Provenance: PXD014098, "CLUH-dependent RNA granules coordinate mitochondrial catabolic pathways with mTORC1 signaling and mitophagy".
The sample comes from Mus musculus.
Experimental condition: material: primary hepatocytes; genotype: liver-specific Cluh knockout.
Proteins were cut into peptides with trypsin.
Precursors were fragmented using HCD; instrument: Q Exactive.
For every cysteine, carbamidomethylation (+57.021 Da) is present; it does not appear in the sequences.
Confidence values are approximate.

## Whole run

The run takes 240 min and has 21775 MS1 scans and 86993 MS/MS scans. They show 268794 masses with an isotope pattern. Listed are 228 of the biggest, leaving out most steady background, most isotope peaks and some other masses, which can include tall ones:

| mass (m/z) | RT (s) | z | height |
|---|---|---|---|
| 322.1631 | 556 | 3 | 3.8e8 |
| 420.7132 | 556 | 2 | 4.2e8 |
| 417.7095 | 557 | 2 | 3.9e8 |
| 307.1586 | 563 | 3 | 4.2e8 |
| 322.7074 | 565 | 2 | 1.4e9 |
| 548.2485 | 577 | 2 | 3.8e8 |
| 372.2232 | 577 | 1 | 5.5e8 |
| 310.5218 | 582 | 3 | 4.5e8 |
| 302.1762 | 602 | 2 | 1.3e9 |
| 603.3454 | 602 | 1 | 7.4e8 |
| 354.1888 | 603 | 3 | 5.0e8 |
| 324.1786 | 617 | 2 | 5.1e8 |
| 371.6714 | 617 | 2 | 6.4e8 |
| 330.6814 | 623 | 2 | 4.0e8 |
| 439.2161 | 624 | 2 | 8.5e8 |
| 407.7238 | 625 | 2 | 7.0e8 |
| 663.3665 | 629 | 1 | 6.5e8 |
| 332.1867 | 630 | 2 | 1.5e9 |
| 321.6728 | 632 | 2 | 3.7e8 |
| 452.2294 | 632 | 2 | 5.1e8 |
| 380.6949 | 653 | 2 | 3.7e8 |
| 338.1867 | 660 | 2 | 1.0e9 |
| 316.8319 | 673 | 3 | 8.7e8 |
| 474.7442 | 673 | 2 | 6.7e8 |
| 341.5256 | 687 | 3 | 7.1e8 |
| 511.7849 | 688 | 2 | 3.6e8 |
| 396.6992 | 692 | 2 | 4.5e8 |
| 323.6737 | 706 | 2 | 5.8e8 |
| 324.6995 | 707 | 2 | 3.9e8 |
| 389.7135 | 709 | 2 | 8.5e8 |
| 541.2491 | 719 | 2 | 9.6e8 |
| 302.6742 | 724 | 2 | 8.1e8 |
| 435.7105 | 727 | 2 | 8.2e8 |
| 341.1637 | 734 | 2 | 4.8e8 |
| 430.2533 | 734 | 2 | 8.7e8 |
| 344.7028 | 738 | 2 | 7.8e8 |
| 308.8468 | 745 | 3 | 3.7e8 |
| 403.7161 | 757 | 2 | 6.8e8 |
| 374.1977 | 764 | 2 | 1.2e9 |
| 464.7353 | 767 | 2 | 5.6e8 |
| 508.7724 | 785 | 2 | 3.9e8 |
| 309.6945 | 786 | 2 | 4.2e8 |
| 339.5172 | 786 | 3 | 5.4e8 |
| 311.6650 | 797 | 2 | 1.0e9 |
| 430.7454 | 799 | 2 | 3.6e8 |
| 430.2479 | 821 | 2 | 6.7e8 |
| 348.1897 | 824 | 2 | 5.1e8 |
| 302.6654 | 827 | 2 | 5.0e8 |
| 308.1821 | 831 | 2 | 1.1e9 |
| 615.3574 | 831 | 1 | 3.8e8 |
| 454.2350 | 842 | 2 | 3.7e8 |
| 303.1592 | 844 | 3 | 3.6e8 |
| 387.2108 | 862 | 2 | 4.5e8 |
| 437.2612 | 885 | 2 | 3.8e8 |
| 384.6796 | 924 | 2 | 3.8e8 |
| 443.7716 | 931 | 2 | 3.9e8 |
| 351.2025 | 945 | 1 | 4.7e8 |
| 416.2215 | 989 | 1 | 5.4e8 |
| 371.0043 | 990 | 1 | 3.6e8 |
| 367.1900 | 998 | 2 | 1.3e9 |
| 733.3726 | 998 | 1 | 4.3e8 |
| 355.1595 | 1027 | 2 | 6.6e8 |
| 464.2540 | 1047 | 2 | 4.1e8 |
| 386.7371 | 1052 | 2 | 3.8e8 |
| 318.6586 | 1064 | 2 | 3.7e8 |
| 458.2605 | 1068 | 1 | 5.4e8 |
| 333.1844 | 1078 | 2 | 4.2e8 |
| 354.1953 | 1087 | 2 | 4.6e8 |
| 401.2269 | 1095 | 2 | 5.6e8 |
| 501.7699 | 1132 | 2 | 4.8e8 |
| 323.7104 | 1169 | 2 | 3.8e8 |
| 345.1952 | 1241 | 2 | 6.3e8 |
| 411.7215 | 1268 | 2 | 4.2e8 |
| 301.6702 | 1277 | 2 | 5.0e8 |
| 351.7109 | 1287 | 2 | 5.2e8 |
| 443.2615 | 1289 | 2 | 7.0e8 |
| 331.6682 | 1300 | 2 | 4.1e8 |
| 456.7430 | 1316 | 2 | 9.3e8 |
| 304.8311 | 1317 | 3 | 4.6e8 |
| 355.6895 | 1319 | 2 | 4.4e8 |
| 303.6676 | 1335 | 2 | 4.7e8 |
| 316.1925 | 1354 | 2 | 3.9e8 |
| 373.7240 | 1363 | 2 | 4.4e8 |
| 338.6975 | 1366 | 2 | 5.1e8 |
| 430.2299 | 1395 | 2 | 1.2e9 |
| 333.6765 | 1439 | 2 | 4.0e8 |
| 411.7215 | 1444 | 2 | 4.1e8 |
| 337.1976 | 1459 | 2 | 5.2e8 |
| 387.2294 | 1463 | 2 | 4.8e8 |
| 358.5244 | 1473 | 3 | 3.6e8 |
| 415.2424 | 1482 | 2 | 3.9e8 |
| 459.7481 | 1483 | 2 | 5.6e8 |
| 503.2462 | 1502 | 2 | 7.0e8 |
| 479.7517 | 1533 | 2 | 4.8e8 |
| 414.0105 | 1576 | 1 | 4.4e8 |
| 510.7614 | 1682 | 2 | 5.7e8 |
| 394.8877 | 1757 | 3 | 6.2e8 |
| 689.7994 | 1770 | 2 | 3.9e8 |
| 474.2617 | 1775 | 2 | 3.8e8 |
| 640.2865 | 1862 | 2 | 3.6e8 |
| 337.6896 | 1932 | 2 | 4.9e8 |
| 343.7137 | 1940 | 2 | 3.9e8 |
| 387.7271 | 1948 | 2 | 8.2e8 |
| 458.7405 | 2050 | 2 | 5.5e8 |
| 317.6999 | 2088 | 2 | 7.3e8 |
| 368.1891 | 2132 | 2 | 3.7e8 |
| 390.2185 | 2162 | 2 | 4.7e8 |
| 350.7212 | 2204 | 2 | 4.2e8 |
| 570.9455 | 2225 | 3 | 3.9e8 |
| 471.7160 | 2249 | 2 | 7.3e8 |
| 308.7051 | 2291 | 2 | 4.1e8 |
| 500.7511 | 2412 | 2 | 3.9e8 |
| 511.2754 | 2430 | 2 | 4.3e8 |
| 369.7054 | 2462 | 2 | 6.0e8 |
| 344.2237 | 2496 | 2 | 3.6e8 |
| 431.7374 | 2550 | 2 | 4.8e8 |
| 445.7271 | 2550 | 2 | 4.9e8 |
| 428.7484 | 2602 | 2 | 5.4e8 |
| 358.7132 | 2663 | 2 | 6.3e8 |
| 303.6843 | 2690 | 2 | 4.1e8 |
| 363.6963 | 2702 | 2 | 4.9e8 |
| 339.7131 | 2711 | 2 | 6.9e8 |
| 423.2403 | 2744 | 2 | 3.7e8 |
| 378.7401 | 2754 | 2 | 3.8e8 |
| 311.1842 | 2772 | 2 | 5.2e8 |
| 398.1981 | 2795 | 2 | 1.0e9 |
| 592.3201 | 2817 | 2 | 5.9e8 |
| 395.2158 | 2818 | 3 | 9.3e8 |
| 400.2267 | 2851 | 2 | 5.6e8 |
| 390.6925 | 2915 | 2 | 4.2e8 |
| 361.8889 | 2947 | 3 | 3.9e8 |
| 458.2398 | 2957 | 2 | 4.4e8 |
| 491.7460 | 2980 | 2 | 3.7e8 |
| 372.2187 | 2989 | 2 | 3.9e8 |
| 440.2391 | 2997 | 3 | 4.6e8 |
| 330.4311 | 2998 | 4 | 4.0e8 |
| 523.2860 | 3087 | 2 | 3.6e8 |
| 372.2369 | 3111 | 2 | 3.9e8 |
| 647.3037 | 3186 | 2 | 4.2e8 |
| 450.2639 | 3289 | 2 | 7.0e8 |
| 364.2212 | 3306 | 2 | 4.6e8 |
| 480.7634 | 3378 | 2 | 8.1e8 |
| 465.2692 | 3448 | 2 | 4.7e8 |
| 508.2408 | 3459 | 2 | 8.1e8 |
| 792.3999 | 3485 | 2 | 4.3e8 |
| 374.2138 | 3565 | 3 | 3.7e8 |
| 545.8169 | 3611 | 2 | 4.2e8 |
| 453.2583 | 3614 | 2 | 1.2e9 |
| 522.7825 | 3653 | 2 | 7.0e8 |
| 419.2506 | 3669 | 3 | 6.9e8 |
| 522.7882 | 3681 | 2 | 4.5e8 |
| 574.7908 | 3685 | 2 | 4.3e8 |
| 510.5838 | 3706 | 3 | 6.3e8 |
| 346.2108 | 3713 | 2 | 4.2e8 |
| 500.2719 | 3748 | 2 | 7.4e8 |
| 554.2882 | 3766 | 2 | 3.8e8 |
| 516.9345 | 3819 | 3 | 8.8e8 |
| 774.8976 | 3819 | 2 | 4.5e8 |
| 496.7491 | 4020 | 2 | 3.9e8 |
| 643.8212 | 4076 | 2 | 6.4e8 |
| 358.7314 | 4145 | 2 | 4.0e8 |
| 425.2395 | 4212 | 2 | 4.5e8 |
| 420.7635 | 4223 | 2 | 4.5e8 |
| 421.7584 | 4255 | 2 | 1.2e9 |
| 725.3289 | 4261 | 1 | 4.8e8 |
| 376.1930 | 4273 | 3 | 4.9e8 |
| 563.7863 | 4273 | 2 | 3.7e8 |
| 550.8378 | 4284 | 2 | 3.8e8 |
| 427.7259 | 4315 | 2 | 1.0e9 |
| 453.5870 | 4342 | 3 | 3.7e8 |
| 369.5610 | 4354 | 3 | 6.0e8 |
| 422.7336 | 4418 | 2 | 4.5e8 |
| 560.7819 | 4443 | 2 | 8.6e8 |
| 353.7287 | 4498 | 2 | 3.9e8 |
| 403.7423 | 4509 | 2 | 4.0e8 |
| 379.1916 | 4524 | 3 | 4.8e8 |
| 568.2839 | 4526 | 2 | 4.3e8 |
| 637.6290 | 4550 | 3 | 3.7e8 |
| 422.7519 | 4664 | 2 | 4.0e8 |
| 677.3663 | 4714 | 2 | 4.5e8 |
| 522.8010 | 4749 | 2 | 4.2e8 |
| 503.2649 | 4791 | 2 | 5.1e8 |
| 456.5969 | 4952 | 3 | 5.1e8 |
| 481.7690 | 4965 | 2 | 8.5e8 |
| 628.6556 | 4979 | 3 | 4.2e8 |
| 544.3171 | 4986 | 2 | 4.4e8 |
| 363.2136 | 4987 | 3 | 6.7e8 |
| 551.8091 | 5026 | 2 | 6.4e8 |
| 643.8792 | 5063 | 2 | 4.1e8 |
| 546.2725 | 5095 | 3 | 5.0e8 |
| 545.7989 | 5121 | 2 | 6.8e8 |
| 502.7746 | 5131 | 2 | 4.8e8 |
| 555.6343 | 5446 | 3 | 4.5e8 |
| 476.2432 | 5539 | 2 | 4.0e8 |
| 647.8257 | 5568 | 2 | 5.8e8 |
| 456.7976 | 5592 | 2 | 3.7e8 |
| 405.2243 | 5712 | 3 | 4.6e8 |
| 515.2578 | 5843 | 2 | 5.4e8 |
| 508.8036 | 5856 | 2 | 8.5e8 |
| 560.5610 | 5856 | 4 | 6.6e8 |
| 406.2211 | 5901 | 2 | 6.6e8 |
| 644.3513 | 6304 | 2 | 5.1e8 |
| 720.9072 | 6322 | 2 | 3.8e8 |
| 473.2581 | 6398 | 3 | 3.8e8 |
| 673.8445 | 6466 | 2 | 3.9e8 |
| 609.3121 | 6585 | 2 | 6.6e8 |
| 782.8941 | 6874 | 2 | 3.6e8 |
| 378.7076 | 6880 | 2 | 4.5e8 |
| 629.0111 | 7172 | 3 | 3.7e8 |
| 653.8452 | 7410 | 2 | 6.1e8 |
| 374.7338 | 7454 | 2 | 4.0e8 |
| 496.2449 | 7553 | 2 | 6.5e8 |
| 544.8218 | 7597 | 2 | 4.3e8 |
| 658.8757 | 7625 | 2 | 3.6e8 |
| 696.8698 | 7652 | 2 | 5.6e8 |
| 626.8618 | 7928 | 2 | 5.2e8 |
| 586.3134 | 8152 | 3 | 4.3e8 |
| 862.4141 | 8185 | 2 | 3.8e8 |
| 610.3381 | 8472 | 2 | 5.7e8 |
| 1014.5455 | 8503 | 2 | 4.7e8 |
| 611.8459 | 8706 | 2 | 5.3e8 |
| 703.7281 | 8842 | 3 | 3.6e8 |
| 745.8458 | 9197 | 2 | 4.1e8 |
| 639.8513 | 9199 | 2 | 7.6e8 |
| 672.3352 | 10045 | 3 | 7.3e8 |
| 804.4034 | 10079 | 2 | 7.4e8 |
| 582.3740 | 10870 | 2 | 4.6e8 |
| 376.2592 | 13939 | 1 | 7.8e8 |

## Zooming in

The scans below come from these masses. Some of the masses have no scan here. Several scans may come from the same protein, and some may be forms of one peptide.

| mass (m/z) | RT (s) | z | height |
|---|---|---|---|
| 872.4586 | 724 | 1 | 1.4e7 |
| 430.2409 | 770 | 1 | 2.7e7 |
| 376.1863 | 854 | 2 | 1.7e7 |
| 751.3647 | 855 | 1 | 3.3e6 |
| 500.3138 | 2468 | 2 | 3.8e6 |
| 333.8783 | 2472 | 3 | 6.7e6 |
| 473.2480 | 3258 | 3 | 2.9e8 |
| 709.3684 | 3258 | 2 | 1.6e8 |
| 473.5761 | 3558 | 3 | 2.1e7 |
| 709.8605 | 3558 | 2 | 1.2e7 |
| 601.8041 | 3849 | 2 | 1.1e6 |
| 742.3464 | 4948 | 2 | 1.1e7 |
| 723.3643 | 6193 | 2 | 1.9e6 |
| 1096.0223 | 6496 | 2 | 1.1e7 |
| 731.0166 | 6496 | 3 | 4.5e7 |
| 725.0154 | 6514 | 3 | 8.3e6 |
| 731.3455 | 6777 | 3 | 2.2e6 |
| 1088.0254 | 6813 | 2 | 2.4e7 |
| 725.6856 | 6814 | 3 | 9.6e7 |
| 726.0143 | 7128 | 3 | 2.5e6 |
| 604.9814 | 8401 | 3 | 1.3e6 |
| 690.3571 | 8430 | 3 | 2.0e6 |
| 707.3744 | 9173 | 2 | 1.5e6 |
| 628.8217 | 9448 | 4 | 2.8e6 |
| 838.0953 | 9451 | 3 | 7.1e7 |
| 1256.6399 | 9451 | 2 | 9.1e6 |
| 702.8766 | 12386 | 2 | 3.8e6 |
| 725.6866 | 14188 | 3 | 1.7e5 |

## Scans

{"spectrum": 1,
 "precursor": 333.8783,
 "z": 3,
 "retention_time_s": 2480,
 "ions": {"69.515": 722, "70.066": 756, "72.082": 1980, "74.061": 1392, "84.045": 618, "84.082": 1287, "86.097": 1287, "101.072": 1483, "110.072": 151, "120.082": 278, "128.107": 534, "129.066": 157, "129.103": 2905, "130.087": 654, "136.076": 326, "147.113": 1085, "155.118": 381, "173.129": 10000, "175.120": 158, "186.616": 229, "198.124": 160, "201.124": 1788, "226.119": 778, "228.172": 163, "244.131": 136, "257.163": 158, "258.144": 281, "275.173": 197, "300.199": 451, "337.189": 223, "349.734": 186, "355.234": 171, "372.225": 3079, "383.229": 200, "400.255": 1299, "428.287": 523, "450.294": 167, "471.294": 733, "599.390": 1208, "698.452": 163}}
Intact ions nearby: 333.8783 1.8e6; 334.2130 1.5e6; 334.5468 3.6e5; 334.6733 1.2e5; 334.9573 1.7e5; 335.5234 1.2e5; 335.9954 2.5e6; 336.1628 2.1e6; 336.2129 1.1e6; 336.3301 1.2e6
Best hit: TVTVKVPQK, 0.99
Protein: Aldehyde dehydrogenase, mitochondrial (Aldh2, P47738)
Assignments: y1 at 147.11, y1++ at 74.06, y2 at 275.17, y3 at 372.23, y3++ at 186.62, y4 at 471.29, y5 at 599.39, y5++ at 300.20, y6 at 698.45, y6++ at 349.73, y7++ at 400.26, b2 at 201.12, y1-H2O at 129.10, y1-NH3 at 130.09, y2-H2O at 257.16, y2-NH3 at 258.14, b4-H2O at 383.23, a2 at 173.13, int(PQ-CO) at 198.12, int(PQ) at 226.12, int(VK) at 228.17, int(VTVK) at 428.29, Imm-P at 70.07, Imm-V at 72.08, Imm-Q-NH3 at 84.05, Imm-K-NH3 at 84.08, Imm-Q at 101.07

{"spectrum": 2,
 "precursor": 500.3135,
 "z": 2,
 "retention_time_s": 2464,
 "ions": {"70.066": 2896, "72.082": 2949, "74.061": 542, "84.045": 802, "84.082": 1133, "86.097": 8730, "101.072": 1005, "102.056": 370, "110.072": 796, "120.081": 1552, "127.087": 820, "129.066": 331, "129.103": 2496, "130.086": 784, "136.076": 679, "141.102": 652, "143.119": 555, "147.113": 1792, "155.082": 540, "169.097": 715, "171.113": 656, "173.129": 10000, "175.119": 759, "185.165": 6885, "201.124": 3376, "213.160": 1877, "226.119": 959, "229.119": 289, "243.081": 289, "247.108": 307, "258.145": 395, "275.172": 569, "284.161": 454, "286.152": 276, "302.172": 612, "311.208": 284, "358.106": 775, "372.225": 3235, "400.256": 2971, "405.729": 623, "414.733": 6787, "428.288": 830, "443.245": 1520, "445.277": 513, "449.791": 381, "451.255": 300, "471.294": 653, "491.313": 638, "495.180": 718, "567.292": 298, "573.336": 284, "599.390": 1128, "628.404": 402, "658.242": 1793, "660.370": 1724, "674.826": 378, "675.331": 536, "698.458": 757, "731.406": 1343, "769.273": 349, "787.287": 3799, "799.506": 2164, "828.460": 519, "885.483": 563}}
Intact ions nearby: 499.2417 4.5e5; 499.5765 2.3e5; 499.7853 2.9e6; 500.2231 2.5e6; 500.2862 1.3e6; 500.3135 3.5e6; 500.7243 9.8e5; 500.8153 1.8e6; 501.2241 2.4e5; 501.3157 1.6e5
The same neutral mass as scan 1, in a different charge state and at about the same time. The peaks in common include that scan's b2, y1, y2, y3, y4, y5, y6 and y7++.
Best hit: TVTVKVPQK, 0.99
Protein: Aldehyde dehydrogenase, mitochondrial (Aldh2, P47738)
Assignments: y1 at 147.11, y2 at 275.17, y3 at 372.23, y4 at 471.29, y5 at 599.39, y6 at 698.46, y7 at 799.51, y7++ at 400.26, y8++ at 449.79, b2 at 201.12, b3 at 302.17, b6 at 628.40, y1-H2O at 129.10, y1-NH3 at 130.09, y2-NH3 at 258.15, b3-H2O at 284.16, a1 at 74.06, a2 at 173.13, p-H2O++ at 491.31, int(VTVK) at 428.29, Imm-P at 70.07, Imm-V at 72.08, Imm-Q-NH3 at 84.05, Imm-K-NH3 at 84.08, Imm-Q at 101.07
Further peaks fit a co-eluting peptide: IGPASQGLQK (2+, m/z 499.79): b2 at 171.11, y4 at 445.28, y5 at 573.34, y6 at 660.37, y7 at 731.41, y8 at 828.46, y9 at 885.48

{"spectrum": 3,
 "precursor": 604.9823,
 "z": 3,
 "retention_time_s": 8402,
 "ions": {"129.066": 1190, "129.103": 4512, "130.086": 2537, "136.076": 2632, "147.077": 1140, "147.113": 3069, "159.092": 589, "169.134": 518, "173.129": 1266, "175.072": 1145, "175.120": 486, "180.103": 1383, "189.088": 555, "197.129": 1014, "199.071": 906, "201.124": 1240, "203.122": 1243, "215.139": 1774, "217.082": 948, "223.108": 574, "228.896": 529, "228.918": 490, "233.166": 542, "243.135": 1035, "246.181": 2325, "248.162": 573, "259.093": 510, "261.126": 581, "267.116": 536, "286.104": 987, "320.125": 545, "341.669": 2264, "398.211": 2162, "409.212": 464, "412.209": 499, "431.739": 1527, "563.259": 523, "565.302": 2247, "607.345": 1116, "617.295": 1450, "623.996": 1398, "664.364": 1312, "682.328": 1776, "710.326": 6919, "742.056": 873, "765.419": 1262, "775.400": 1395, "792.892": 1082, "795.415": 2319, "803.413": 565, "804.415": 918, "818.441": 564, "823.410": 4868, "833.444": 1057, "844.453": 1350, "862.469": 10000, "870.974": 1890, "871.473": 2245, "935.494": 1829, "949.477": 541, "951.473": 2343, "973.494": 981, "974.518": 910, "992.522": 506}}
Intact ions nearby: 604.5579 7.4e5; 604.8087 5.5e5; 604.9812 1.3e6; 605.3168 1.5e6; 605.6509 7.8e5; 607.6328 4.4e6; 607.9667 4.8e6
Best hit: ADRGYFIQPTVFGDVK, 0.99
Protein: Aldehyde dehydrogenase, mitochondrial (Aldh2, P47738)
Assignments: y1 at 147.11, y2 at 246.18, y5 at 565.30, y6 at 664.36, y7 at 765.42, y8 at 862.47, y8++ at 431.74, b5 at 563.26, b6 at 710.33, b7 at 823.41, b7++ at 412.21, b8 at 951.47, y1-H2O at 129.10, y1-NH3 at 130.09, y8-H2O at 844.45, y9-NH3 at 973.49, a6 at 682.33, a7 at 795.42, int(TV-CO) at 173.13, int(TV) at 201.12, int(FGD) at 320.13, int(PTVFGD) at 617.30, Imm-Y at 136.08

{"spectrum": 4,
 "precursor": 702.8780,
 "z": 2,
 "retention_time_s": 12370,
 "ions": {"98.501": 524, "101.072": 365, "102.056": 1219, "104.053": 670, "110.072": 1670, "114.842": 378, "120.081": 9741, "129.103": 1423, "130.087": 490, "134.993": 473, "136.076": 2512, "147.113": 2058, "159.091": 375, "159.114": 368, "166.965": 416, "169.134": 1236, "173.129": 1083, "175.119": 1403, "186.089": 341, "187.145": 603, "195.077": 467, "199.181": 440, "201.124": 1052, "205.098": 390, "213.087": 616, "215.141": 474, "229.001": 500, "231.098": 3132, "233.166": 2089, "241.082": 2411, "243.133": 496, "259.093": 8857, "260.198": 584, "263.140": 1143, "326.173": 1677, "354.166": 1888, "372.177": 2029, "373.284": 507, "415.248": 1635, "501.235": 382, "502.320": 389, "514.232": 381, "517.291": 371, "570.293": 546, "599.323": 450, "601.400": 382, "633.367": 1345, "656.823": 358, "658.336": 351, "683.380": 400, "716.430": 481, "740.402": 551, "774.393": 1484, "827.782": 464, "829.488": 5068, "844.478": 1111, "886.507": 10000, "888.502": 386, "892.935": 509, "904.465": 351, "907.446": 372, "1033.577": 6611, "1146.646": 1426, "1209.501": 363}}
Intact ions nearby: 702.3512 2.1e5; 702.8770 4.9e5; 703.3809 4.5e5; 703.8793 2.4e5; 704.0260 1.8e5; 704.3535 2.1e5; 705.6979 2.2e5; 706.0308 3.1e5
Best hit: EEIFGPVMQ(deam)ILK, 0.99
Protein: Aldehyde dehydrogenase, mitochondrial (Aldh2, P47738)
Assignments: y1 at 147.11, y2 at 260.20, y3 at 373.28, y4 at 502.32, y5 at 633.37, y7 at 829.49, y7++ at 415.25, y8 at 886.51, y9 at 1033.58, y9++ at 517.29, b2 at 259.09, b3 at 372.18, y1-H2O at 129.10, y1-NH3 at 130.09, b2-H2O at 241.08, b3-H2O at 354.17, b4-H2O at 501.24, a1 at 102.06, a2 at 231.10, int(FG) at 205.10, int(EI-CO) at 215.14, int(EI) at 243.13, int(PVMQ(deam)I) at 570.29, int(PVMQ(deam)IL) at 683.38, Imm-M at 104.05, Imm-F at 120.08

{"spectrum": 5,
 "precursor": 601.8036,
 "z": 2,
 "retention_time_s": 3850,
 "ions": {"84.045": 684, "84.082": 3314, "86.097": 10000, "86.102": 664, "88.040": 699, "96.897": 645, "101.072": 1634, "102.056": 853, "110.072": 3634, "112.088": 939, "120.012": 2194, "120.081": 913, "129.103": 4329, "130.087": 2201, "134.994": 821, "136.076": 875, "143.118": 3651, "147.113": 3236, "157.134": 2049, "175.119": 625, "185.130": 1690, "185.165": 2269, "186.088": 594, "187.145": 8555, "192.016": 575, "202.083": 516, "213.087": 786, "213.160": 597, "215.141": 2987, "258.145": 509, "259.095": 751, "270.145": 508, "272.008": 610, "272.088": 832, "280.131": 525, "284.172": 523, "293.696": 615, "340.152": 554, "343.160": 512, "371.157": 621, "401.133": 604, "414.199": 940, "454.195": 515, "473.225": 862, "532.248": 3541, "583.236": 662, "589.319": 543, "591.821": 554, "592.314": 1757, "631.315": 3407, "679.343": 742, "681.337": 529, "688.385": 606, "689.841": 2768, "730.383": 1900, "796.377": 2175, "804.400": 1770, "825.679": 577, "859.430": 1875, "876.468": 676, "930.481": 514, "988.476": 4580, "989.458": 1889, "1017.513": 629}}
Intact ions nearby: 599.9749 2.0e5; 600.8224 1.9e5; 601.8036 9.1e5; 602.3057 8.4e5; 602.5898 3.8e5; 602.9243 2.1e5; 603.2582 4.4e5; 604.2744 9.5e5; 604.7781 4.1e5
Best hit: TIEEVVGRAND, 0.99
Protein: Aldehyde dehydrogenase, mitochondrial (Aldh2, P47738)
Assignments: y5 at 532.25, y6 at 631.32, y7 at 730.38, y8 at 859.43, y9 at 988.48, b2 at 215.14, b4 at 473.23, a2 at 187.15, Imm-E-H2O at 84.05, Imm-L/I at 86.10, Imm-D at 88.04, Imm-E at 102.06, Imm-R-NH3 at 112.09

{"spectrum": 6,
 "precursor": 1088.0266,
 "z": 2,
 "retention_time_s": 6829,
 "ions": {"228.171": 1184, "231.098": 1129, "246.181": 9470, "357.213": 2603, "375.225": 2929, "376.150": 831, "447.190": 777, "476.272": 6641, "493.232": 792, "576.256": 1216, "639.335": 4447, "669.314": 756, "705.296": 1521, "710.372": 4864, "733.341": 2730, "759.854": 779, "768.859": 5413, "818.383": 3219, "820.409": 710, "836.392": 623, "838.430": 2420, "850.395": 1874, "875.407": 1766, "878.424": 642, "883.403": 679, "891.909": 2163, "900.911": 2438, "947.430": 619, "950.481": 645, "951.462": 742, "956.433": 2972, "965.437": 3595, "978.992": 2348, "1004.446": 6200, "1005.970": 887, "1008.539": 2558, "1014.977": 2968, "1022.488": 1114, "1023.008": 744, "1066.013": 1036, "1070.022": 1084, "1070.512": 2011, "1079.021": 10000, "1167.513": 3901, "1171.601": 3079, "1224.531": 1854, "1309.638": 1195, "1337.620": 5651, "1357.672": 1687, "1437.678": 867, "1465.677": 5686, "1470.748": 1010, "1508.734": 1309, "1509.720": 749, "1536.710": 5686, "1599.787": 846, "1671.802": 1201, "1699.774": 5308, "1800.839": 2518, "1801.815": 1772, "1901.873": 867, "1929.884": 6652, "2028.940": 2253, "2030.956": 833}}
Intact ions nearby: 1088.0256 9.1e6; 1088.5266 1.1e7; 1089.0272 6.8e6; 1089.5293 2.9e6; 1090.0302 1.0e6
Best hit: MSGSGRELGEYGLQAYTEVK, 0.99
Protein: Aldehyde dehydrogenase, mitochondrial (Aldh2, P47738)
Assignments: y2 at 246.18, y3 at 375.23, y4 at 476.27, y5 at 639.34, y6 at 710.37, y7 at 838.43, y9 at 1008.54, y10 at 1171.60, y12 at 1357.67, y13 at 1470.75, y14 at 1599.79, y17++ at 950.48, y18++ at 978.99, b6 at 576.26, b7 at 705.30, b8 at 818.38, b9 at 875.41, b10 at 1004.45, b11 at 1167.51, b12 at 1224.53, b13 at 1337.62, b13++ at 669.31, b14 at 1465.68, b14++ at 733.34, b15 at 1536.71, b15++ at 768.86, b16 at 1699.77, b16++ at 850.40, b17 at 1800.84, b17++ at 900.91, b18 at 1929.88, b18++ at 965.44, b19 at 2028.94, b19++ at 1014.98, y2-H2O at 228.17, y3-H2O at 357.21, b15-H2O++ at 759.85, b17-H2O++ at 891.91, b18-H2O++ at 956.43, b19-H2O++ at 1005.97, a14 at 1437.68, a18 at 1901.87, p-H2O++ at 1079.02, int(TE) at 231.10, int(YTEV) at 493.23

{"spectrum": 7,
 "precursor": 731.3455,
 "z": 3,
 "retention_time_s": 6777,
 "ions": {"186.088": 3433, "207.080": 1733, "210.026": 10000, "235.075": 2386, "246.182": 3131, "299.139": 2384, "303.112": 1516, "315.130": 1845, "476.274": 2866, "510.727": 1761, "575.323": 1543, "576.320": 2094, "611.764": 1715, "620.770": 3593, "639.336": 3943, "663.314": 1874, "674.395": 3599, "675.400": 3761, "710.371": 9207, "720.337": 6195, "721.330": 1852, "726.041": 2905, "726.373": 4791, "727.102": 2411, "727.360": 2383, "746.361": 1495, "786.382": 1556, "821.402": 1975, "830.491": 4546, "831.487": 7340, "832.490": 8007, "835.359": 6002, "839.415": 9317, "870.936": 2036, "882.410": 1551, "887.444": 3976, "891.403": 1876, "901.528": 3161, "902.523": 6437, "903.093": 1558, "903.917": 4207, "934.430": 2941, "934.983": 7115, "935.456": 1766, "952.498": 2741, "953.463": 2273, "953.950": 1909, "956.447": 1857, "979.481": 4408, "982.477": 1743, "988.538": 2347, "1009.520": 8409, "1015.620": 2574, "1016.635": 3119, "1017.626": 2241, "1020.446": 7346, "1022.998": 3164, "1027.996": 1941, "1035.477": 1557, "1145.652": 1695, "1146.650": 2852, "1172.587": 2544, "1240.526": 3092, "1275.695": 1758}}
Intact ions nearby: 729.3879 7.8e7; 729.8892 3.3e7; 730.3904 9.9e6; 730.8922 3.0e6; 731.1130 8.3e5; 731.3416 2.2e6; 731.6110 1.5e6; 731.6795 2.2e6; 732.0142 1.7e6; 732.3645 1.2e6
Relative to scan 6, the neutral mass is about 16.98 Da heavier. The peaks in common include scan 6's y2, y4, y5 and y6.
Best hit: M(ox)SGSGRELGEYGLQ(deam)AYTEVK, 0.99
Protein: Aldehyde dehydrogenase, mitochondrial (Aldh2, P47738)
Assignments: y2 at 246.18, y4 at 476.27, y5 at 639.34, y6 at 710.37, y7 at 839.42, y8 at 952.50, y9 at 1009.52, y10 at 1172.59, y18++ at 979.48, y19++ at 1023.00, b2 at 235.08, b9 at 891.40, b10 at 1020.45, b10++ at 510.73, b12 at 1240.53, b12++ at 620.77, y7-H2O at 821.40, y13-H2O++ at 727.36, b4-CH4SO at 315.13, b10-CH4SO at 956.45, b12-H2O++ at 611.76, a2 at 207.08

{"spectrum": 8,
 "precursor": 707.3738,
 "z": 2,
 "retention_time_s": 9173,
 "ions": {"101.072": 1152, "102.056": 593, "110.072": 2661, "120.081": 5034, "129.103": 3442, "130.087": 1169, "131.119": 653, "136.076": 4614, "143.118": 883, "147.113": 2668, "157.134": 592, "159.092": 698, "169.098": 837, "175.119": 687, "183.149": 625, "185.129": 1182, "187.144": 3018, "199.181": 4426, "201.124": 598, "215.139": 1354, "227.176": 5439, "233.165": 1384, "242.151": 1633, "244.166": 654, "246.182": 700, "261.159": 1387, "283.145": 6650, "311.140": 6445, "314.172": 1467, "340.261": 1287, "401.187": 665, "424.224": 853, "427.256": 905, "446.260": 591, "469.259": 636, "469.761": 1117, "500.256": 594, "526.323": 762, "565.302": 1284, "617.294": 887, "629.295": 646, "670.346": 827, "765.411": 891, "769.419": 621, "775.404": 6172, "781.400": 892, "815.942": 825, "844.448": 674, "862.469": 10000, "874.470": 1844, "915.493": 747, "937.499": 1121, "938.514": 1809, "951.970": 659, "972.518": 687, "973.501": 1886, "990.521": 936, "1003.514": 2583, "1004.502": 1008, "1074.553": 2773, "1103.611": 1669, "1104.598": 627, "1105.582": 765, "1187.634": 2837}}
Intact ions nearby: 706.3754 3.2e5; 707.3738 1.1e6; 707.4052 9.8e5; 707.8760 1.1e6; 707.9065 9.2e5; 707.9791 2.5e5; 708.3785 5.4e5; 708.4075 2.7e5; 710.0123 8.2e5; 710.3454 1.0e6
Relative to scan 3, the neutral mass is about 399.19 Da lighter. Recurring here: that scan's y1, y2, y5, y7 and y8. Moved by the same mass: that scan's b6 to 311.14 (b2 here), b7 to 424.22 (b3 here).
Best hit: YFIQPTVFGDVK, 0.99
Protein: Aldehyde dehydrogenase, mitochondrial (Aldh2, P47738)
Assignments: y1 at 147.11, y2 at 246.18, y5 at 565.30, y7 at 765.41, y8 at 862.47, y9 at 990.52, y10 at 1103.61, b2 at 311.14, b3 at 424.22, y1-H2O at 129.10, y1-NH3 at 130.09, y9-H2O at 972.52, y9-NH3 at 973.50, a2 at 283.15, int(PTVFGD) at 617.29, Imm-Q at 101.07, Imm-F at 120.08, Imm-Y at 136.08

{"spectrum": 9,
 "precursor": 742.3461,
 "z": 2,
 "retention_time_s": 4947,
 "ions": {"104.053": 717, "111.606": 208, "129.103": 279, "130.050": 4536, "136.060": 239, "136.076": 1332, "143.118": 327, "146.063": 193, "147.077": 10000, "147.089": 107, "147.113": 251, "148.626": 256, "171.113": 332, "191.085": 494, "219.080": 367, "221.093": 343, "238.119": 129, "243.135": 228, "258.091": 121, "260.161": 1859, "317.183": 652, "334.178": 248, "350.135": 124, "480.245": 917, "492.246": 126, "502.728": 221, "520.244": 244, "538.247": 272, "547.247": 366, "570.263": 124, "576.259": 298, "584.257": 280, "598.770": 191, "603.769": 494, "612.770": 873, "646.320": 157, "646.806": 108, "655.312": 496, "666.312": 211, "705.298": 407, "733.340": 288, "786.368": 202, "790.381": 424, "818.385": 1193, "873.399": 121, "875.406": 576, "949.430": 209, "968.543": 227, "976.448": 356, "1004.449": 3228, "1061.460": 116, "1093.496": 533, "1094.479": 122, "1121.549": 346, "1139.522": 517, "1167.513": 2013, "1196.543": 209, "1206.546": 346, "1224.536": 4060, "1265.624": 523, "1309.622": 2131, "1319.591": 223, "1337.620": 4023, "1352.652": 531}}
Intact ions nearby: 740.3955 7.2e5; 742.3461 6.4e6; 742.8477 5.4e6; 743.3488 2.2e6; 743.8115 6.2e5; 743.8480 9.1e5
Compared with scan 6, this peptide measures about 691.36 Da lighter. Recurring here: scan 6's b6, b7, b8, b9, b10, b11, b12 and b13. Shifted by that mass: scan 6's y9 to 317.18 (y3 here), y10 to 480.25 (y4 here), y12 to 666.31 (y6 here).
Best hit: MSGSGRELGEYGLQ, 0.99
Protein: Aldehyde dehydrogenase, mitochondrial (Aldh2, P47738)
Assignments: y1 at 147.08, y2 at 260.16, y3 at 317.18, y4 at 480.25, y6 at 666.31, y12 at 1265.62, y13 at 1352.65, b2 at 219.08, b6 at 576.26, b7 at 705.30, b8 at 818.39, b9 at 875.41, b10 at 1004.45, b10++ at 502.73, b11 at 1167.51, b11++ at 584.26, b12 at 1224.54, b12++ at 612.77, b13 at 1337.62, y1-NH3 at 130.05, y2-NH3 at 243.14, b3-H2O at 258.09, b12-H2O++ at 603.77, a2 at 191.09, a10 at 976.45, a11 at 1139.52, a12 at 1196.54, a13 at 1309.62, p-H2O++ at 733.34, int(LG-CO) at 143.12, int(LG) at 171.11, int(YG) at 221.09, int(YGL) at 334.18, int(GEY) at 350.14, Imm-M at 104.05, Imm-Y at 136.08

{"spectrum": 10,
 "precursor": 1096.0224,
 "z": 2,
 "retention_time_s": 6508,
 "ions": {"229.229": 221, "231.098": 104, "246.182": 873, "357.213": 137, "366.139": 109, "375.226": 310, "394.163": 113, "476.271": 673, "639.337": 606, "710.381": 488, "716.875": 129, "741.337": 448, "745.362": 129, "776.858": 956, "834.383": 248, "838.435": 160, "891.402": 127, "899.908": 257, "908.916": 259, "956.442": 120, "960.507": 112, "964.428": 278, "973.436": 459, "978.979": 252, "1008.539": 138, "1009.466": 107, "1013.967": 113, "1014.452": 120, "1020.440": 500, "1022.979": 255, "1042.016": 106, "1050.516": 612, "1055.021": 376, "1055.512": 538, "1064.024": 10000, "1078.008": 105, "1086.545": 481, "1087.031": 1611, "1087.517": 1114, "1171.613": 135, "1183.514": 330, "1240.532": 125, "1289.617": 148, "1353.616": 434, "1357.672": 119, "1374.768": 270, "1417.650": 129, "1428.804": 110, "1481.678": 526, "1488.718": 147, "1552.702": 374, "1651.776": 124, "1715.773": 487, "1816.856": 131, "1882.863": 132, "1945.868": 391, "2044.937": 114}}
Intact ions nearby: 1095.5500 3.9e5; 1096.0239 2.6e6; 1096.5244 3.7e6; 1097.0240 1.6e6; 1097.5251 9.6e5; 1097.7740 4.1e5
Against scan 7, the neutral mass is about 0.98 Da lighter. Recurring here: scan 7's b9, b10, b12, y2, y4, y5 and y6. Moved by the same mass, divided by the ion's charge: that scan's y7 to 838.44, y9 to 1008.54, y10 to 1171.61, y18++ to 978.98.
Best hit: M(ox)SGSGRELGEYGLQAYTEVK, 0.99
Protein: Aldehyde dehydrogenase, mitochondrial (Aldh2, P47738)
Assignments: y2 at 246.18, y3 at 375.23, y4 at 476.27, y5 at 639.34, y6 at 710.38, y7 at 838.44, y9 at 1008.54, y10 at 1171.61, y12 at 1357.67, y18++ at 978.98, b8 at 834.38, b9 at 891.40, b10 at 1020.44, b11 at 1183.51, b12 at 1240.53, b13 at 1353.62, b14 at 1481.68, b14++ at 741.34, b15 at 1552.70, b15++ at 776.86, b16 at 1715.77, b17++ at 908.92, b18 at 1945.87, b18++ at 973.44, b19 at 2044.94, b19++ at 1022.98, y3-H2O at 357.21, b10-CH4SO at 956.44, b13-CH4SO at 1289.62, b15-CH4SO at 1488.72, b16-CH4SO at 1651.78, b17-H2O++ at 899.91, b18-H2O++ at 964.43, b19-H2O++ at 1013.97, b19-NH3++ at 1014.45, p-CH4SO++ at 1064.02, p-H2O++ at 1087.03, p-NH3++ at 1087.52, int(TE) at 231.10, int(YTE) at 394.16

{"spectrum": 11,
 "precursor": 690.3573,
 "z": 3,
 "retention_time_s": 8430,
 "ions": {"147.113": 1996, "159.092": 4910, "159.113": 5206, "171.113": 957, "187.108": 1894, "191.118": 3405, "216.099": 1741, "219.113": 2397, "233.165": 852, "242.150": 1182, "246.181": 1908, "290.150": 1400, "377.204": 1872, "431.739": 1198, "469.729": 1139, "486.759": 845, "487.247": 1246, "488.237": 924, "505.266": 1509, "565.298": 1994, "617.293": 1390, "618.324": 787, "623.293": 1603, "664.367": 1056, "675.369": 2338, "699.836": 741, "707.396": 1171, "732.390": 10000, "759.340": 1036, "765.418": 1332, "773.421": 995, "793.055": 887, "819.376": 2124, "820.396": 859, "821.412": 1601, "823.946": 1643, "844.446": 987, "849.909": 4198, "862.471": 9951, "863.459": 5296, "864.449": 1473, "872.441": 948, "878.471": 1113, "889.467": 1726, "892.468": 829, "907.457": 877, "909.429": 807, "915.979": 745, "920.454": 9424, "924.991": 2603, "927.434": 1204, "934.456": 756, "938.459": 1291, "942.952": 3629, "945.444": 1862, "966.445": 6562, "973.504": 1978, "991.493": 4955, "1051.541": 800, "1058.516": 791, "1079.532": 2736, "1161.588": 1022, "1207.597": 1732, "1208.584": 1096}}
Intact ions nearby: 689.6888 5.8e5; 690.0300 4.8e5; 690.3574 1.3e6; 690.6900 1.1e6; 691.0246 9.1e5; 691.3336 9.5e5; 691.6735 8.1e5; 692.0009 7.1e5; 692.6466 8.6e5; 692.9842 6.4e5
Against scan 3, the neutral mass is about 256.12 Da heavier. Recurring here: scan 3's y1, y2, y5, y6, y7, y8 and y8++. Moved by the same mass: that scan's b5 to 819.38 (b9 here), b6 to 966.45 (b10 here), b7 to 1079.53 (b11 here), b8 to 1207.60 (b12 here).
Best hit: GGAAADRGYFIQPTVFGDVK, 0.90
Protein: Aldehyde dehydrogenase, mitochondrial (Aldh2, P47738)
Assignments: y1 at 147.11, y2 at 246.18, y5 at 565.30, y6 at 664.37, y7 at 765.42, y8 at 862.47, y8++ at 431.74, b9 at 819.38, b10 at 966.45, b11 at 1079.53, b12 at 1207.60, y9-NH3 at 973.50, y9-H2O++ at 486.76, a11 at 1051.54, int(PTVFGD) at 617.29

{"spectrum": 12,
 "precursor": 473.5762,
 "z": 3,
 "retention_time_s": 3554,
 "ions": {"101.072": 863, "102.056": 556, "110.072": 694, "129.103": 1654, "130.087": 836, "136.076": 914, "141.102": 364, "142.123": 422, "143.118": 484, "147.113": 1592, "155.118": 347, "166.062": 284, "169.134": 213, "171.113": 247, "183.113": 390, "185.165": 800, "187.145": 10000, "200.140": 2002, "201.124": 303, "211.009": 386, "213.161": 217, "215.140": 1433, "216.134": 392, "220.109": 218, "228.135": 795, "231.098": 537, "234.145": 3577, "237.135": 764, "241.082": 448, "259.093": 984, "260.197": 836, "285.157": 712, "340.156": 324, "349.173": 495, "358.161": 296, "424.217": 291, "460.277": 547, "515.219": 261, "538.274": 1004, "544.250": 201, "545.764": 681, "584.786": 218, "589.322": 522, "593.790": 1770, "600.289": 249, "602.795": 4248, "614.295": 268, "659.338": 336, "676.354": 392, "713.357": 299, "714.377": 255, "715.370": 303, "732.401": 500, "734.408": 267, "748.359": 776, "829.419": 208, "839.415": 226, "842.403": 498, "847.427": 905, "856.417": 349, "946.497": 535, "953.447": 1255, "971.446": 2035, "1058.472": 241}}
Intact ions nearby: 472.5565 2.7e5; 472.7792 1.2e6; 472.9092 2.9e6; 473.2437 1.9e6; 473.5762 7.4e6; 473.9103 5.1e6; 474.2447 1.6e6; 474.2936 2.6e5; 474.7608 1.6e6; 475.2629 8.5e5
Compared with scan 5, this peptide measures about 216.11 Da heavier. Shared peaks include that scan's b2. Shifted by that mass: scan 5's y5 to 748.36 (y7 here), y6 to 847.43 (y8 here), y7 to 946.50 (y9 here).
Best hit: TIEEVVGRAN(deam)DSK, 0.95
Protein: Aldehyde dehydrogenase, mitochondrial (Aldh2, P47738)
Assignments: y1 at 147.11, y2 at 234.15, y3 at 349.17, y7 at 748.36, y8 at 847.43, y8++ at 424.22, y9 at 946.50, y10++ at 538.27, y11++ at 602.80, y12++ at 659.34, b2 at 215.14, y1-H2O at 129.10, y1-NH3 at 130.09, y2-H2O at 216.13, y8-H2O at 829.42, y11-H2O++ at 593.79, a2 at 187.15, int(EE-CO) at 231.10, int(EE-H2O) at 241.08, int(EE) at 259.09, int(EEV) at 358.16, Imm-E at 102.06

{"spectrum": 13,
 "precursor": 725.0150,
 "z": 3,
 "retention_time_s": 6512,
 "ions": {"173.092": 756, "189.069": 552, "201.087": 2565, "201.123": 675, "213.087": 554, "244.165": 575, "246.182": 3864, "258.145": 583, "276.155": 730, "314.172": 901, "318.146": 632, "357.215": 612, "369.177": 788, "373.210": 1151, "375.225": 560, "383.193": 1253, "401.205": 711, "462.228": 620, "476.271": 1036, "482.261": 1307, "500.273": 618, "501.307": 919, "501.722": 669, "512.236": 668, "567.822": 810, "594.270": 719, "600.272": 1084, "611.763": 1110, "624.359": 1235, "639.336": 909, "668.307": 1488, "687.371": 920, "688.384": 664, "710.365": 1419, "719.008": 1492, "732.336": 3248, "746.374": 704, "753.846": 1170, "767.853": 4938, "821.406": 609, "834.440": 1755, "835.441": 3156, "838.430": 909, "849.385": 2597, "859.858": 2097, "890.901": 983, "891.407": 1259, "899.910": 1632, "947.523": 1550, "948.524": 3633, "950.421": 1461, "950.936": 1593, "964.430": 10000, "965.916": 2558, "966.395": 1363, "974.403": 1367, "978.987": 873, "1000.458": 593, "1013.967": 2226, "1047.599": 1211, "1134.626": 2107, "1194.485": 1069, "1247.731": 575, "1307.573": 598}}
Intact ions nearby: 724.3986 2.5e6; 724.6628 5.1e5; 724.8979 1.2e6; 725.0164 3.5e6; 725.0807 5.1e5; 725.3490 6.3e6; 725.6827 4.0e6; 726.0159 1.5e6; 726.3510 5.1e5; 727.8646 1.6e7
Best hit: M(ox)S(-h2o)GSGRELGEYGLQAYTEVK, 0.40; alternatively M(ox)SGSGRELGE(-h2o)YGLQAYTEVK, 0.40; alternatively anything else, 0.20
The doubt is over which residue is modified.
Protein: Aldehyde dehydrogenase, mitochondrial (Aldh2, P47738), if the peptide is right
Assignments, assuming the first: y2 at 246.18, y3 at 375.23, y4 at 476.27, y5 at 639.34, y7 at 838.43, y18++ at 978.99, b10++ at 501.72, b12++ at 611.76, b13++ at 668.31, b14++ at 732.34, b15++ at 767.85, b16++ at 849.39, b17++ at 899.91, b18++ at 964.43, b19++ at 1013.97, y3-H2O at 357.22, y7-NH3 at 821.41, b17-H2O++ at 890.90, a2 at 189.07, p-H2O+++ at 719.01, b17-H2O++ isotope at 891.41

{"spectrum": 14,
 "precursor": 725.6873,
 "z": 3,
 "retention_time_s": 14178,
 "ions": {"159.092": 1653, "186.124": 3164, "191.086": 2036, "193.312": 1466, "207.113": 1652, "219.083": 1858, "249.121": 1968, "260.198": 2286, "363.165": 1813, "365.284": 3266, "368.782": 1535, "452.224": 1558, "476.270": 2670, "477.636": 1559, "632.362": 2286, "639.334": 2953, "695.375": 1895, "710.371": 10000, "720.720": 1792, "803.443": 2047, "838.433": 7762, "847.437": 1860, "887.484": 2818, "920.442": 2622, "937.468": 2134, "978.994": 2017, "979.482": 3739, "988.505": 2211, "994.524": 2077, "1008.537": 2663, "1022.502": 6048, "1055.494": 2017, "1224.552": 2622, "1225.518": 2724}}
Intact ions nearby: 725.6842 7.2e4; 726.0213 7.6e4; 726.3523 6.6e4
The same neutral mass as scan 6, in a different charge state, but 122 min later. Shared peaks include that scan's b12, y4, y5, y6, y7, y9 and y18++.
Best hit: MSGSGRELGEYGLQAYTEVK, 0.90
Protein: Aldehyde dehydrogenase, mitochondrial (Aldh2, P47738)
Assignments: y4 at 476.27, y5 at 639.33, y6 at 710.37, y7 at 838.43, y9 at 1008.54, y18++ at 978.99, y19++ at 1022.50, b2 at 219.08, b12 at 1224.55, a2 at 191.09, int(QAY) at 363.17

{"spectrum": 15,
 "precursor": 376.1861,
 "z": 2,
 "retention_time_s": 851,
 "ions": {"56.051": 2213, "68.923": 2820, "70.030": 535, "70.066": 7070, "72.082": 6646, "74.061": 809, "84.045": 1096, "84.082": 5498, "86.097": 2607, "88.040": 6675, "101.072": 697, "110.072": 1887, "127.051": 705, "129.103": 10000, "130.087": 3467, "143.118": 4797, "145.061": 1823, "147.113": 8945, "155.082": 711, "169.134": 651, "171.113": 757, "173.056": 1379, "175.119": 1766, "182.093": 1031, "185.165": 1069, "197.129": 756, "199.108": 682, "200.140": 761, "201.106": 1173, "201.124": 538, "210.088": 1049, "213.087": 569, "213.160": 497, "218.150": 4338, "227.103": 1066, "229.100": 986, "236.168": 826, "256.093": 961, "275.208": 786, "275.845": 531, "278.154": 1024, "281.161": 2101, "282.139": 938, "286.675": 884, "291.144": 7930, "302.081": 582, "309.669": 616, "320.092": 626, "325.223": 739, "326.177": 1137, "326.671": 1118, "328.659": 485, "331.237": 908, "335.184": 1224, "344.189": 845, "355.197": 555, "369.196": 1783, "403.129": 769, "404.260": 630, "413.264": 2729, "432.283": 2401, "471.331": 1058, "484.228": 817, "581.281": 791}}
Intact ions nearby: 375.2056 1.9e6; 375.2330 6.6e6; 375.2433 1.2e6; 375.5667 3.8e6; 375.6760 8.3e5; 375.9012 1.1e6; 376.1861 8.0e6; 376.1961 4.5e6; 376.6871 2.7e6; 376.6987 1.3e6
Best hit: DGM(ox)TIAK, 0.99
Protein: Aldehyde dehydrogenase, mitochondrial (Aldh2, P47738)
Assignments: y1 at 147.11, y2 at 218.15, y3 at 331.24, y4 at 432.28, b2 at 173.06, b3 at 320.09, y1-H2O at 129.10, y1-NH3 at 130.09, y2-H2O at 200.14, y2-NH3 at 201.12, y5-H2O++ at 281.16, y6-H2O++ at 309.67, b3-CH4SO at 256.09, b3-H2O at 302.08, b4-H2O at 403.13, a1 at 88.04, a2 at 145.06, p-CH4SO++ at 344.19, Imm-T at 74.06, Imm-K-NH3 at 84.08, Imm-L/I at 86.10

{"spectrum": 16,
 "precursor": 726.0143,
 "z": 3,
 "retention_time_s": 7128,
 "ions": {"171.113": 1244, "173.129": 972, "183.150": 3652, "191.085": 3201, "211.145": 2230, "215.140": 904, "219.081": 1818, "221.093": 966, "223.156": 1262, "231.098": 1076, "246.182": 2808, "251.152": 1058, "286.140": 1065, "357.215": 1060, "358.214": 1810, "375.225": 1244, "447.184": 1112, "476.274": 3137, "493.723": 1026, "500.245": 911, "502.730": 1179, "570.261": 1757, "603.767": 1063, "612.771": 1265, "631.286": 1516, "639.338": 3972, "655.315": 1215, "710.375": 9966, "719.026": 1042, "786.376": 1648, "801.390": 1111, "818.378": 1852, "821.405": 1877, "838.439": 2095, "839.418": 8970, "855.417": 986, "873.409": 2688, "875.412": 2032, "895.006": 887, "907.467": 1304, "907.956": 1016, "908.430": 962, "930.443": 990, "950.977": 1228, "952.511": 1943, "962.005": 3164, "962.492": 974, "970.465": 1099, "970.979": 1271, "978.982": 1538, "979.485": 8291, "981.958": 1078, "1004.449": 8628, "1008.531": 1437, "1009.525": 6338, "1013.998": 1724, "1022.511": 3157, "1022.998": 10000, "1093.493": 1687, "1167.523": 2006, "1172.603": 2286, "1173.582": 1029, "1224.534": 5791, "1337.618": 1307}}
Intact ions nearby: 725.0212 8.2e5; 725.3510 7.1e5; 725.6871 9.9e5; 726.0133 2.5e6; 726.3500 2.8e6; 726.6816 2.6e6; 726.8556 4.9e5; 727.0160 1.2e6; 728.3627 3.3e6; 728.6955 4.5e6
Against scan 14, this peptide measures about 0.98 Da heavier. Recurring here: scan 14's b2, b12, y4, y5 and y6. Shifted by that mass, divided by the ion's charge: that scan's y7 to 839.42, y9 to 1009.53, y18++ to 979.49, y19++ to 1023.00.
Best hit: MSGSGRELGEYGLQ(deam)AYTEVK, 0.99
Protein: Aldehyde dehydrogenase, mitochondrial (Aldh2, P47738)
Assignments: y2 at 246.18, y3 at 375.23, y4 at 476.27, y5 at 639.34, y6 at 710.38, y7 at 839.42, y8 at 952.51, y9 at 1009.53, y17++ at 950.98, y18++ at 979.49, y19++ at 1023.00, b2 at 219.08, b8 at 818.38, b9 at 875.41, b10 at 1004.45, b10++ at 502.73, b11 at 1167.52, b12 at 1224.53, b12++ at 612.77, b13 at 1337.62, y3-H2O at 357.22, y7-H2O at 821.41, y18-NH3++ at 970.98, y19-H2O++ at 1014.00, b10-H2O++ at 493.72, b12-H2O++ at 603.77, a2 at 191.09, int(LG) at 171.11, int(YG) at 221.09, int(TE) at 231.10

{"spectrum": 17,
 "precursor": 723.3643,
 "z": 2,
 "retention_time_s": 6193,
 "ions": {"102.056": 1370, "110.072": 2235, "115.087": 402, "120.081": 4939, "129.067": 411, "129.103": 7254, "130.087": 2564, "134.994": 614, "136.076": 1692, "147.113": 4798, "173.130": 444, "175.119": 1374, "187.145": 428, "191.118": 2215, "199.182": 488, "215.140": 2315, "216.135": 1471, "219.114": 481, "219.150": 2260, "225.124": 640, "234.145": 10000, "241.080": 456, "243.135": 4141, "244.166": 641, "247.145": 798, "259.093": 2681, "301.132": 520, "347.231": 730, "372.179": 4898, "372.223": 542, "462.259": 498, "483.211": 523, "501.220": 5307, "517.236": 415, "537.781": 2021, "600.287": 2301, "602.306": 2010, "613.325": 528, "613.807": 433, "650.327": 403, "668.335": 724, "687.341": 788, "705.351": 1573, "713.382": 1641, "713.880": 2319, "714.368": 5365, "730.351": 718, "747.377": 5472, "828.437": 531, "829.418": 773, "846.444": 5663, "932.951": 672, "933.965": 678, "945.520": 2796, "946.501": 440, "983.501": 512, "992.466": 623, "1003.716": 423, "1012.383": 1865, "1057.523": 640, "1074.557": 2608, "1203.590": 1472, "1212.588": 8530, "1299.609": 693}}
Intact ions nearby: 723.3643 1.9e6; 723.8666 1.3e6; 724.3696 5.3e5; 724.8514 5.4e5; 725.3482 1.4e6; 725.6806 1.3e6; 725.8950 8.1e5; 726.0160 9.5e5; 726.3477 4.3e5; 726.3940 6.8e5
Best hit: (fo)-TIEEVVGRANDSK, 0.80; alternatively T(fo)IEEVVGRANDSK, 0.05; alternatively anything else, 0.15
The doubt is over which residue is modified.
Protein: Aldehyde dehydrogenase, mitochondrial (Aldh2, P47738)
Assignments, assuming the first: y1 at 147.11, y2 at 234.15, y7 at 747.38, y8 at 846.44, y9 at 945.52, y10 at 1074.56, y10++ at 537.78, y11 at 1203.59, y11++ at 602.31, b2 at 243.14, b3 at 372.18, b4 at 501.22, b5 at 600.29, b11 at 1212.59, b12 at 1299.61, y1-H2O at 129.10, y1-NH3 at 130.09, y2-H2O at 216.14, y7-NH3 at 730.35, y8-H2O at 828.44, y8-NH3 at 829.42, y10-NH3 at 1057.52, y12-NH3++ at 650.33, b2-H2O at 225.12, b4-H2O at 483.21, a1 at 102.06, a2 at 215.14, p-H2O++ at 714.37, int(EE) at 259.09

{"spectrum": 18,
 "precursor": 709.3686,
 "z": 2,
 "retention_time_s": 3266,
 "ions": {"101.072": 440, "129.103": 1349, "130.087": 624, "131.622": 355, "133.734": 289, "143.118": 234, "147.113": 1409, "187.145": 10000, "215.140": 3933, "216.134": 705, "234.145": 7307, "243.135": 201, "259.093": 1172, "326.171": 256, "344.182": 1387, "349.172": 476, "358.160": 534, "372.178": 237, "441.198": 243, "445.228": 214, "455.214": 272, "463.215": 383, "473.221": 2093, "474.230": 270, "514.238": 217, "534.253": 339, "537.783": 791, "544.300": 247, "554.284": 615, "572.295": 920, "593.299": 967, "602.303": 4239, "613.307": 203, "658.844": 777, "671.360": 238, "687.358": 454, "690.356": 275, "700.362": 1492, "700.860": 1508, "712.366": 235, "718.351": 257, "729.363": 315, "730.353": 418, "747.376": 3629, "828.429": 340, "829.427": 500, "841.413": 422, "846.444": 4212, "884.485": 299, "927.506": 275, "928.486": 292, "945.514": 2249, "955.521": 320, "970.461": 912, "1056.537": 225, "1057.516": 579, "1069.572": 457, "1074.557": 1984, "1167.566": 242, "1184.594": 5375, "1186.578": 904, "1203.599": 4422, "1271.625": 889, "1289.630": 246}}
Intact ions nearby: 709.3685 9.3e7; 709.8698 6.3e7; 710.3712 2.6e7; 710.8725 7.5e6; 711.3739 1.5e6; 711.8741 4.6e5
Relative to scan 12, the neutral mass is about 0.98 Da lighter. Shared peaks include that scan's b2, y1, y2 and y3. Shifted by that mass, divided by the ion's charge: scan 12's y7 to 747.38, y8 to 846.44, y9 to 945.51, y10++ to 537.78, y11++ to 602.30.
Best hit: TIEEVVGRANDSK, 0.99
Protein: Aldehyde dehydrogenase, mitochondrial (Aldh2, P47738)
Assignments: y1 at 147.11, y2 at 234.15, y3 at 349.17, y4 at 463.22, y5 at 534.25, y6 at 690.36, y7 at 747.38, y8 at 846.44, y9 at 945.51, y10 at 1074.56, y10++ at 537.78, y11 at 1203.60, y11++ at 602.30, y12++ at 658.84, b2 at 215.14, b3 at 344.18, b4 at 473.22, b5 at 572.30, b6 at 671.36, b8 at 884.49, b9 at 955.52, b10 at 1069.57, b11 at 1184.59, b12 at 1271.63, y1-H2O at 129.10, y1-NH3 at 130.09, y2-H2O at 216.13, y7-H2O at 729.36, y7-NH3 at 730.35, y8-H2O at 828.43, y9-H2O at 927.51, y9-NH3 at 928.49, y10-H2O at 1056.54, y11-NH3 at 1186.58, y11-H2O++ at 593.30, b3-H2O at 326.17, b4-H2O at 455.21, b5-H2O at 554.28, b11-NH3 at 1167.57, a2 at 187.15, a4 at 445.23, a5 at 544.30, p-H2O++ at 700.36, p-NH3++ at 700.86, int(IE) at 243.14, int(EE) at 259.09, int(EEV) at 358.16, int(IEE) at 372.18

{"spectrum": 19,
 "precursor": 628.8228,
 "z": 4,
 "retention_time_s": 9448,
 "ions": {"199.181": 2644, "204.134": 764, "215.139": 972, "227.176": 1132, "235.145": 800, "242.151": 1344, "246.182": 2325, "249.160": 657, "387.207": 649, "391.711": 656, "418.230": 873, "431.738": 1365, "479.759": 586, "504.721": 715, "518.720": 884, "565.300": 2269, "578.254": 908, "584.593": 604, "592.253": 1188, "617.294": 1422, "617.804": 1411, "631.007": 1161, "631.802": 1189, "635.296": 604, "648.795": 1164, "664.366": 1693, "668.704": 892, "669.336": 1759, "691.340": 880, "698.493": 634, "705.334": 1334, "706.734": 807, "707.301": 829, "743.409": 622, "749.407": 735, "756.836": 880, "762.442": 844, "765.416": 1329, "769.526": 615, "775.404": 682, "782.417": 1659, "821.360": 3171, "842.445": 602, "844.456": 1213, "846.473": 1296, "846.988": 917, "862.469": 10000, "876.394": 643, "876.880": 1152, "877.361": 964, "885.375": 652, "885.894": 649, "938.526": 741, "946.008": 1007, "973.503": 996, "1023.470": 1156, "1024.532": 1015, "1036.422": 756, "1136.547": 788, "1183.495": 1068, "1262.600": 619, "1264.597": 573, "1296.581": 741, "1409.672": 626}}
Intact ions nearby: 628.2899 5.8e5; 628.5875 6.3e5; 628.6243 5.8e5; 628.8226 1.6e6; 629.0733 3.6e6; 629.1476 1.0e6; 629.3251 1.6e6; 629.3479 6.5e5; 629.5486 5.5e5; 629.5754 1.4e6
Against scan 11, this peptide measures about 443.21 Da heavier. Recurring here: that scan's y2, y5, y6, y7, y8 and y8++. Moved by the same mass: that scan's b9 to 1262.60 (b13 here), b10 to 1409.67 (b14 here).
Best hit: LLCGGGAAADRGYFIQPTVFGDVK, 0.90
Protein: Aldehyde dehydrogenase, mitochondrial (Aldh2, P47738)
Assignments: y2 at 246.18, y4 at 418.23, y5 at 565.30, y6 at 664.37, y7 at 765.42, y8 at 862.47, y8++ at 431.74, b2 at 227.18, b3 at 387.21, b13 at 1262.60, b13++ at 631.80, b14 at 1409.67, b14++ at 705.33, y8-H2O at 844.46, y9-NH3 at 973.50, a2 at 199.18, int(PTVFGD) at 617.29

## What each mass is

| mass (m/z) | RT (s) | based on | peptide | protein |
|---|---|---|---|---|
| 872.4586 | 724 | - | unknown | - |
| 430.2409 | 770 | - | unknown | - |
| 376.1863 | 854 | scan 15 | DGM(ox)TIAK | Aldh2 |
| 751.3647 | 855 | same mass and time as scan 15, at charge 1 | DGM(ox)TIAK | Aldh2 |
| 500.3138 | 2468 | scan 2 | TVTVKVPQK | Aldh2 |
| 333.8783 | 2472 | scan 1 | TVTVKVPQK | Aldh2 |
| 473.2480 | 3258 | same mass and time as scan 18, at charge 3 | TIEEVVGRANDSK | Aldh2 |
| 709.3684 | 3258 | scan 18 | TIEEVVGRANDSK | Aldh2 |
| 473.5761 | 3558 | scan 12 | TIEEVVGRAN(deam)DSK | Aldh2 |
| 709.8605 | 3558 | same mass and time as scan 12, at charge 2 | TIEEVVGRAN(deam)DSK | Aldh2 |
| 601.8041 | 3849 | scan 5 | TIEEVVGRAND | Aldh2 |
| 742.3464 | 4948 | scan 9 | MSGSGRELGEYGLQ | Aldh2 |
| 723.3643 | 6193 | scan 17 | (fo)-TIEEVVGRANDSK (site uncertain) | Aldh2 |
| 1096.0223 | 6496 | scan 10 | M(ox)SGSGRELGEYGLQAYTEVK | Aldh2 |
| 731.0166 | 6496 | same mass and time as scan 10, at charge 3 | M(ox)SGSGRELGEYGLQAYTEVK | Aldh2 |
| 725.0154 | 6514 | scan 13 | M(ox)S(-h2o)GSGRELGEYGLQAYTEVK (only a guess) | Aldh2, if the peptide is right |
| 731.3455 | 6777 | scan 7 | M(ox)SGSGRELGEYGLQ(deam)AYTEVK | Aldh2 |
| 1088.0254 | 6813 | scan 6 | MSGSGRELGEYGLQAYTEVK | Aldh2 |
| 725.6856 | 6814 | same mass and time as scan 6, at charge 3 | MSGSGRELGEYGLQAYTEVK | Aldh2 |
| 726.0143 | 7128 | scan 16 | MSGSGRELGEYGLQ(deam)AYTEVK | Aldh2 |
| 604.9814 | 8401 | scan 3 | ADRGYFIQPTVFGDVK | Aldh2 |
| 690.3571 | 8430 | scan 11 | GGAAADRGYFIQPTVFGDVK | Aldh2 |
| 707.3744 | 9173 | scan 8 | YFIQPTVFGDVK | Aldh2 |
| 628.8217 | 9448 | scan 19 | LLCGGGAAADRGYFIQPTVFGDVK | Aldh2 |
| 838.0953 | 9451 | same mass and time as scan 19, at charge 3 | LLCGGGAAADRGYFIQPTVFGDVK | Aldh2 |
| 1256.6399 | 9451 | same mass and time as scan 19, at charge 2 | LLCGGGAAADRGYFIQPTVFGDVK | Aldh2 |
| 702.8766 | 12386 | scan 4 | EEIFGPVMQ(deam)ILK | Aldh2 |
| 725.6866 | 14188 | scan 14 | MSGSGRELGEYGLQAYTEVK | Aldh2 |

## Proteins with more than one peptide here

- Scans 1, 2, 3, 4, 5, 6, 7, 8, 9, 10, 11, 12, 14, 15, 16, 17, 18 and 19: 11 peptides of Aldehyde dehydrogenase, mitochondrial (Aldh2, P47738). These scans cover residues 386-428, 431-443 and 489-517 of its 519 residues. Scan 13 may belong here too.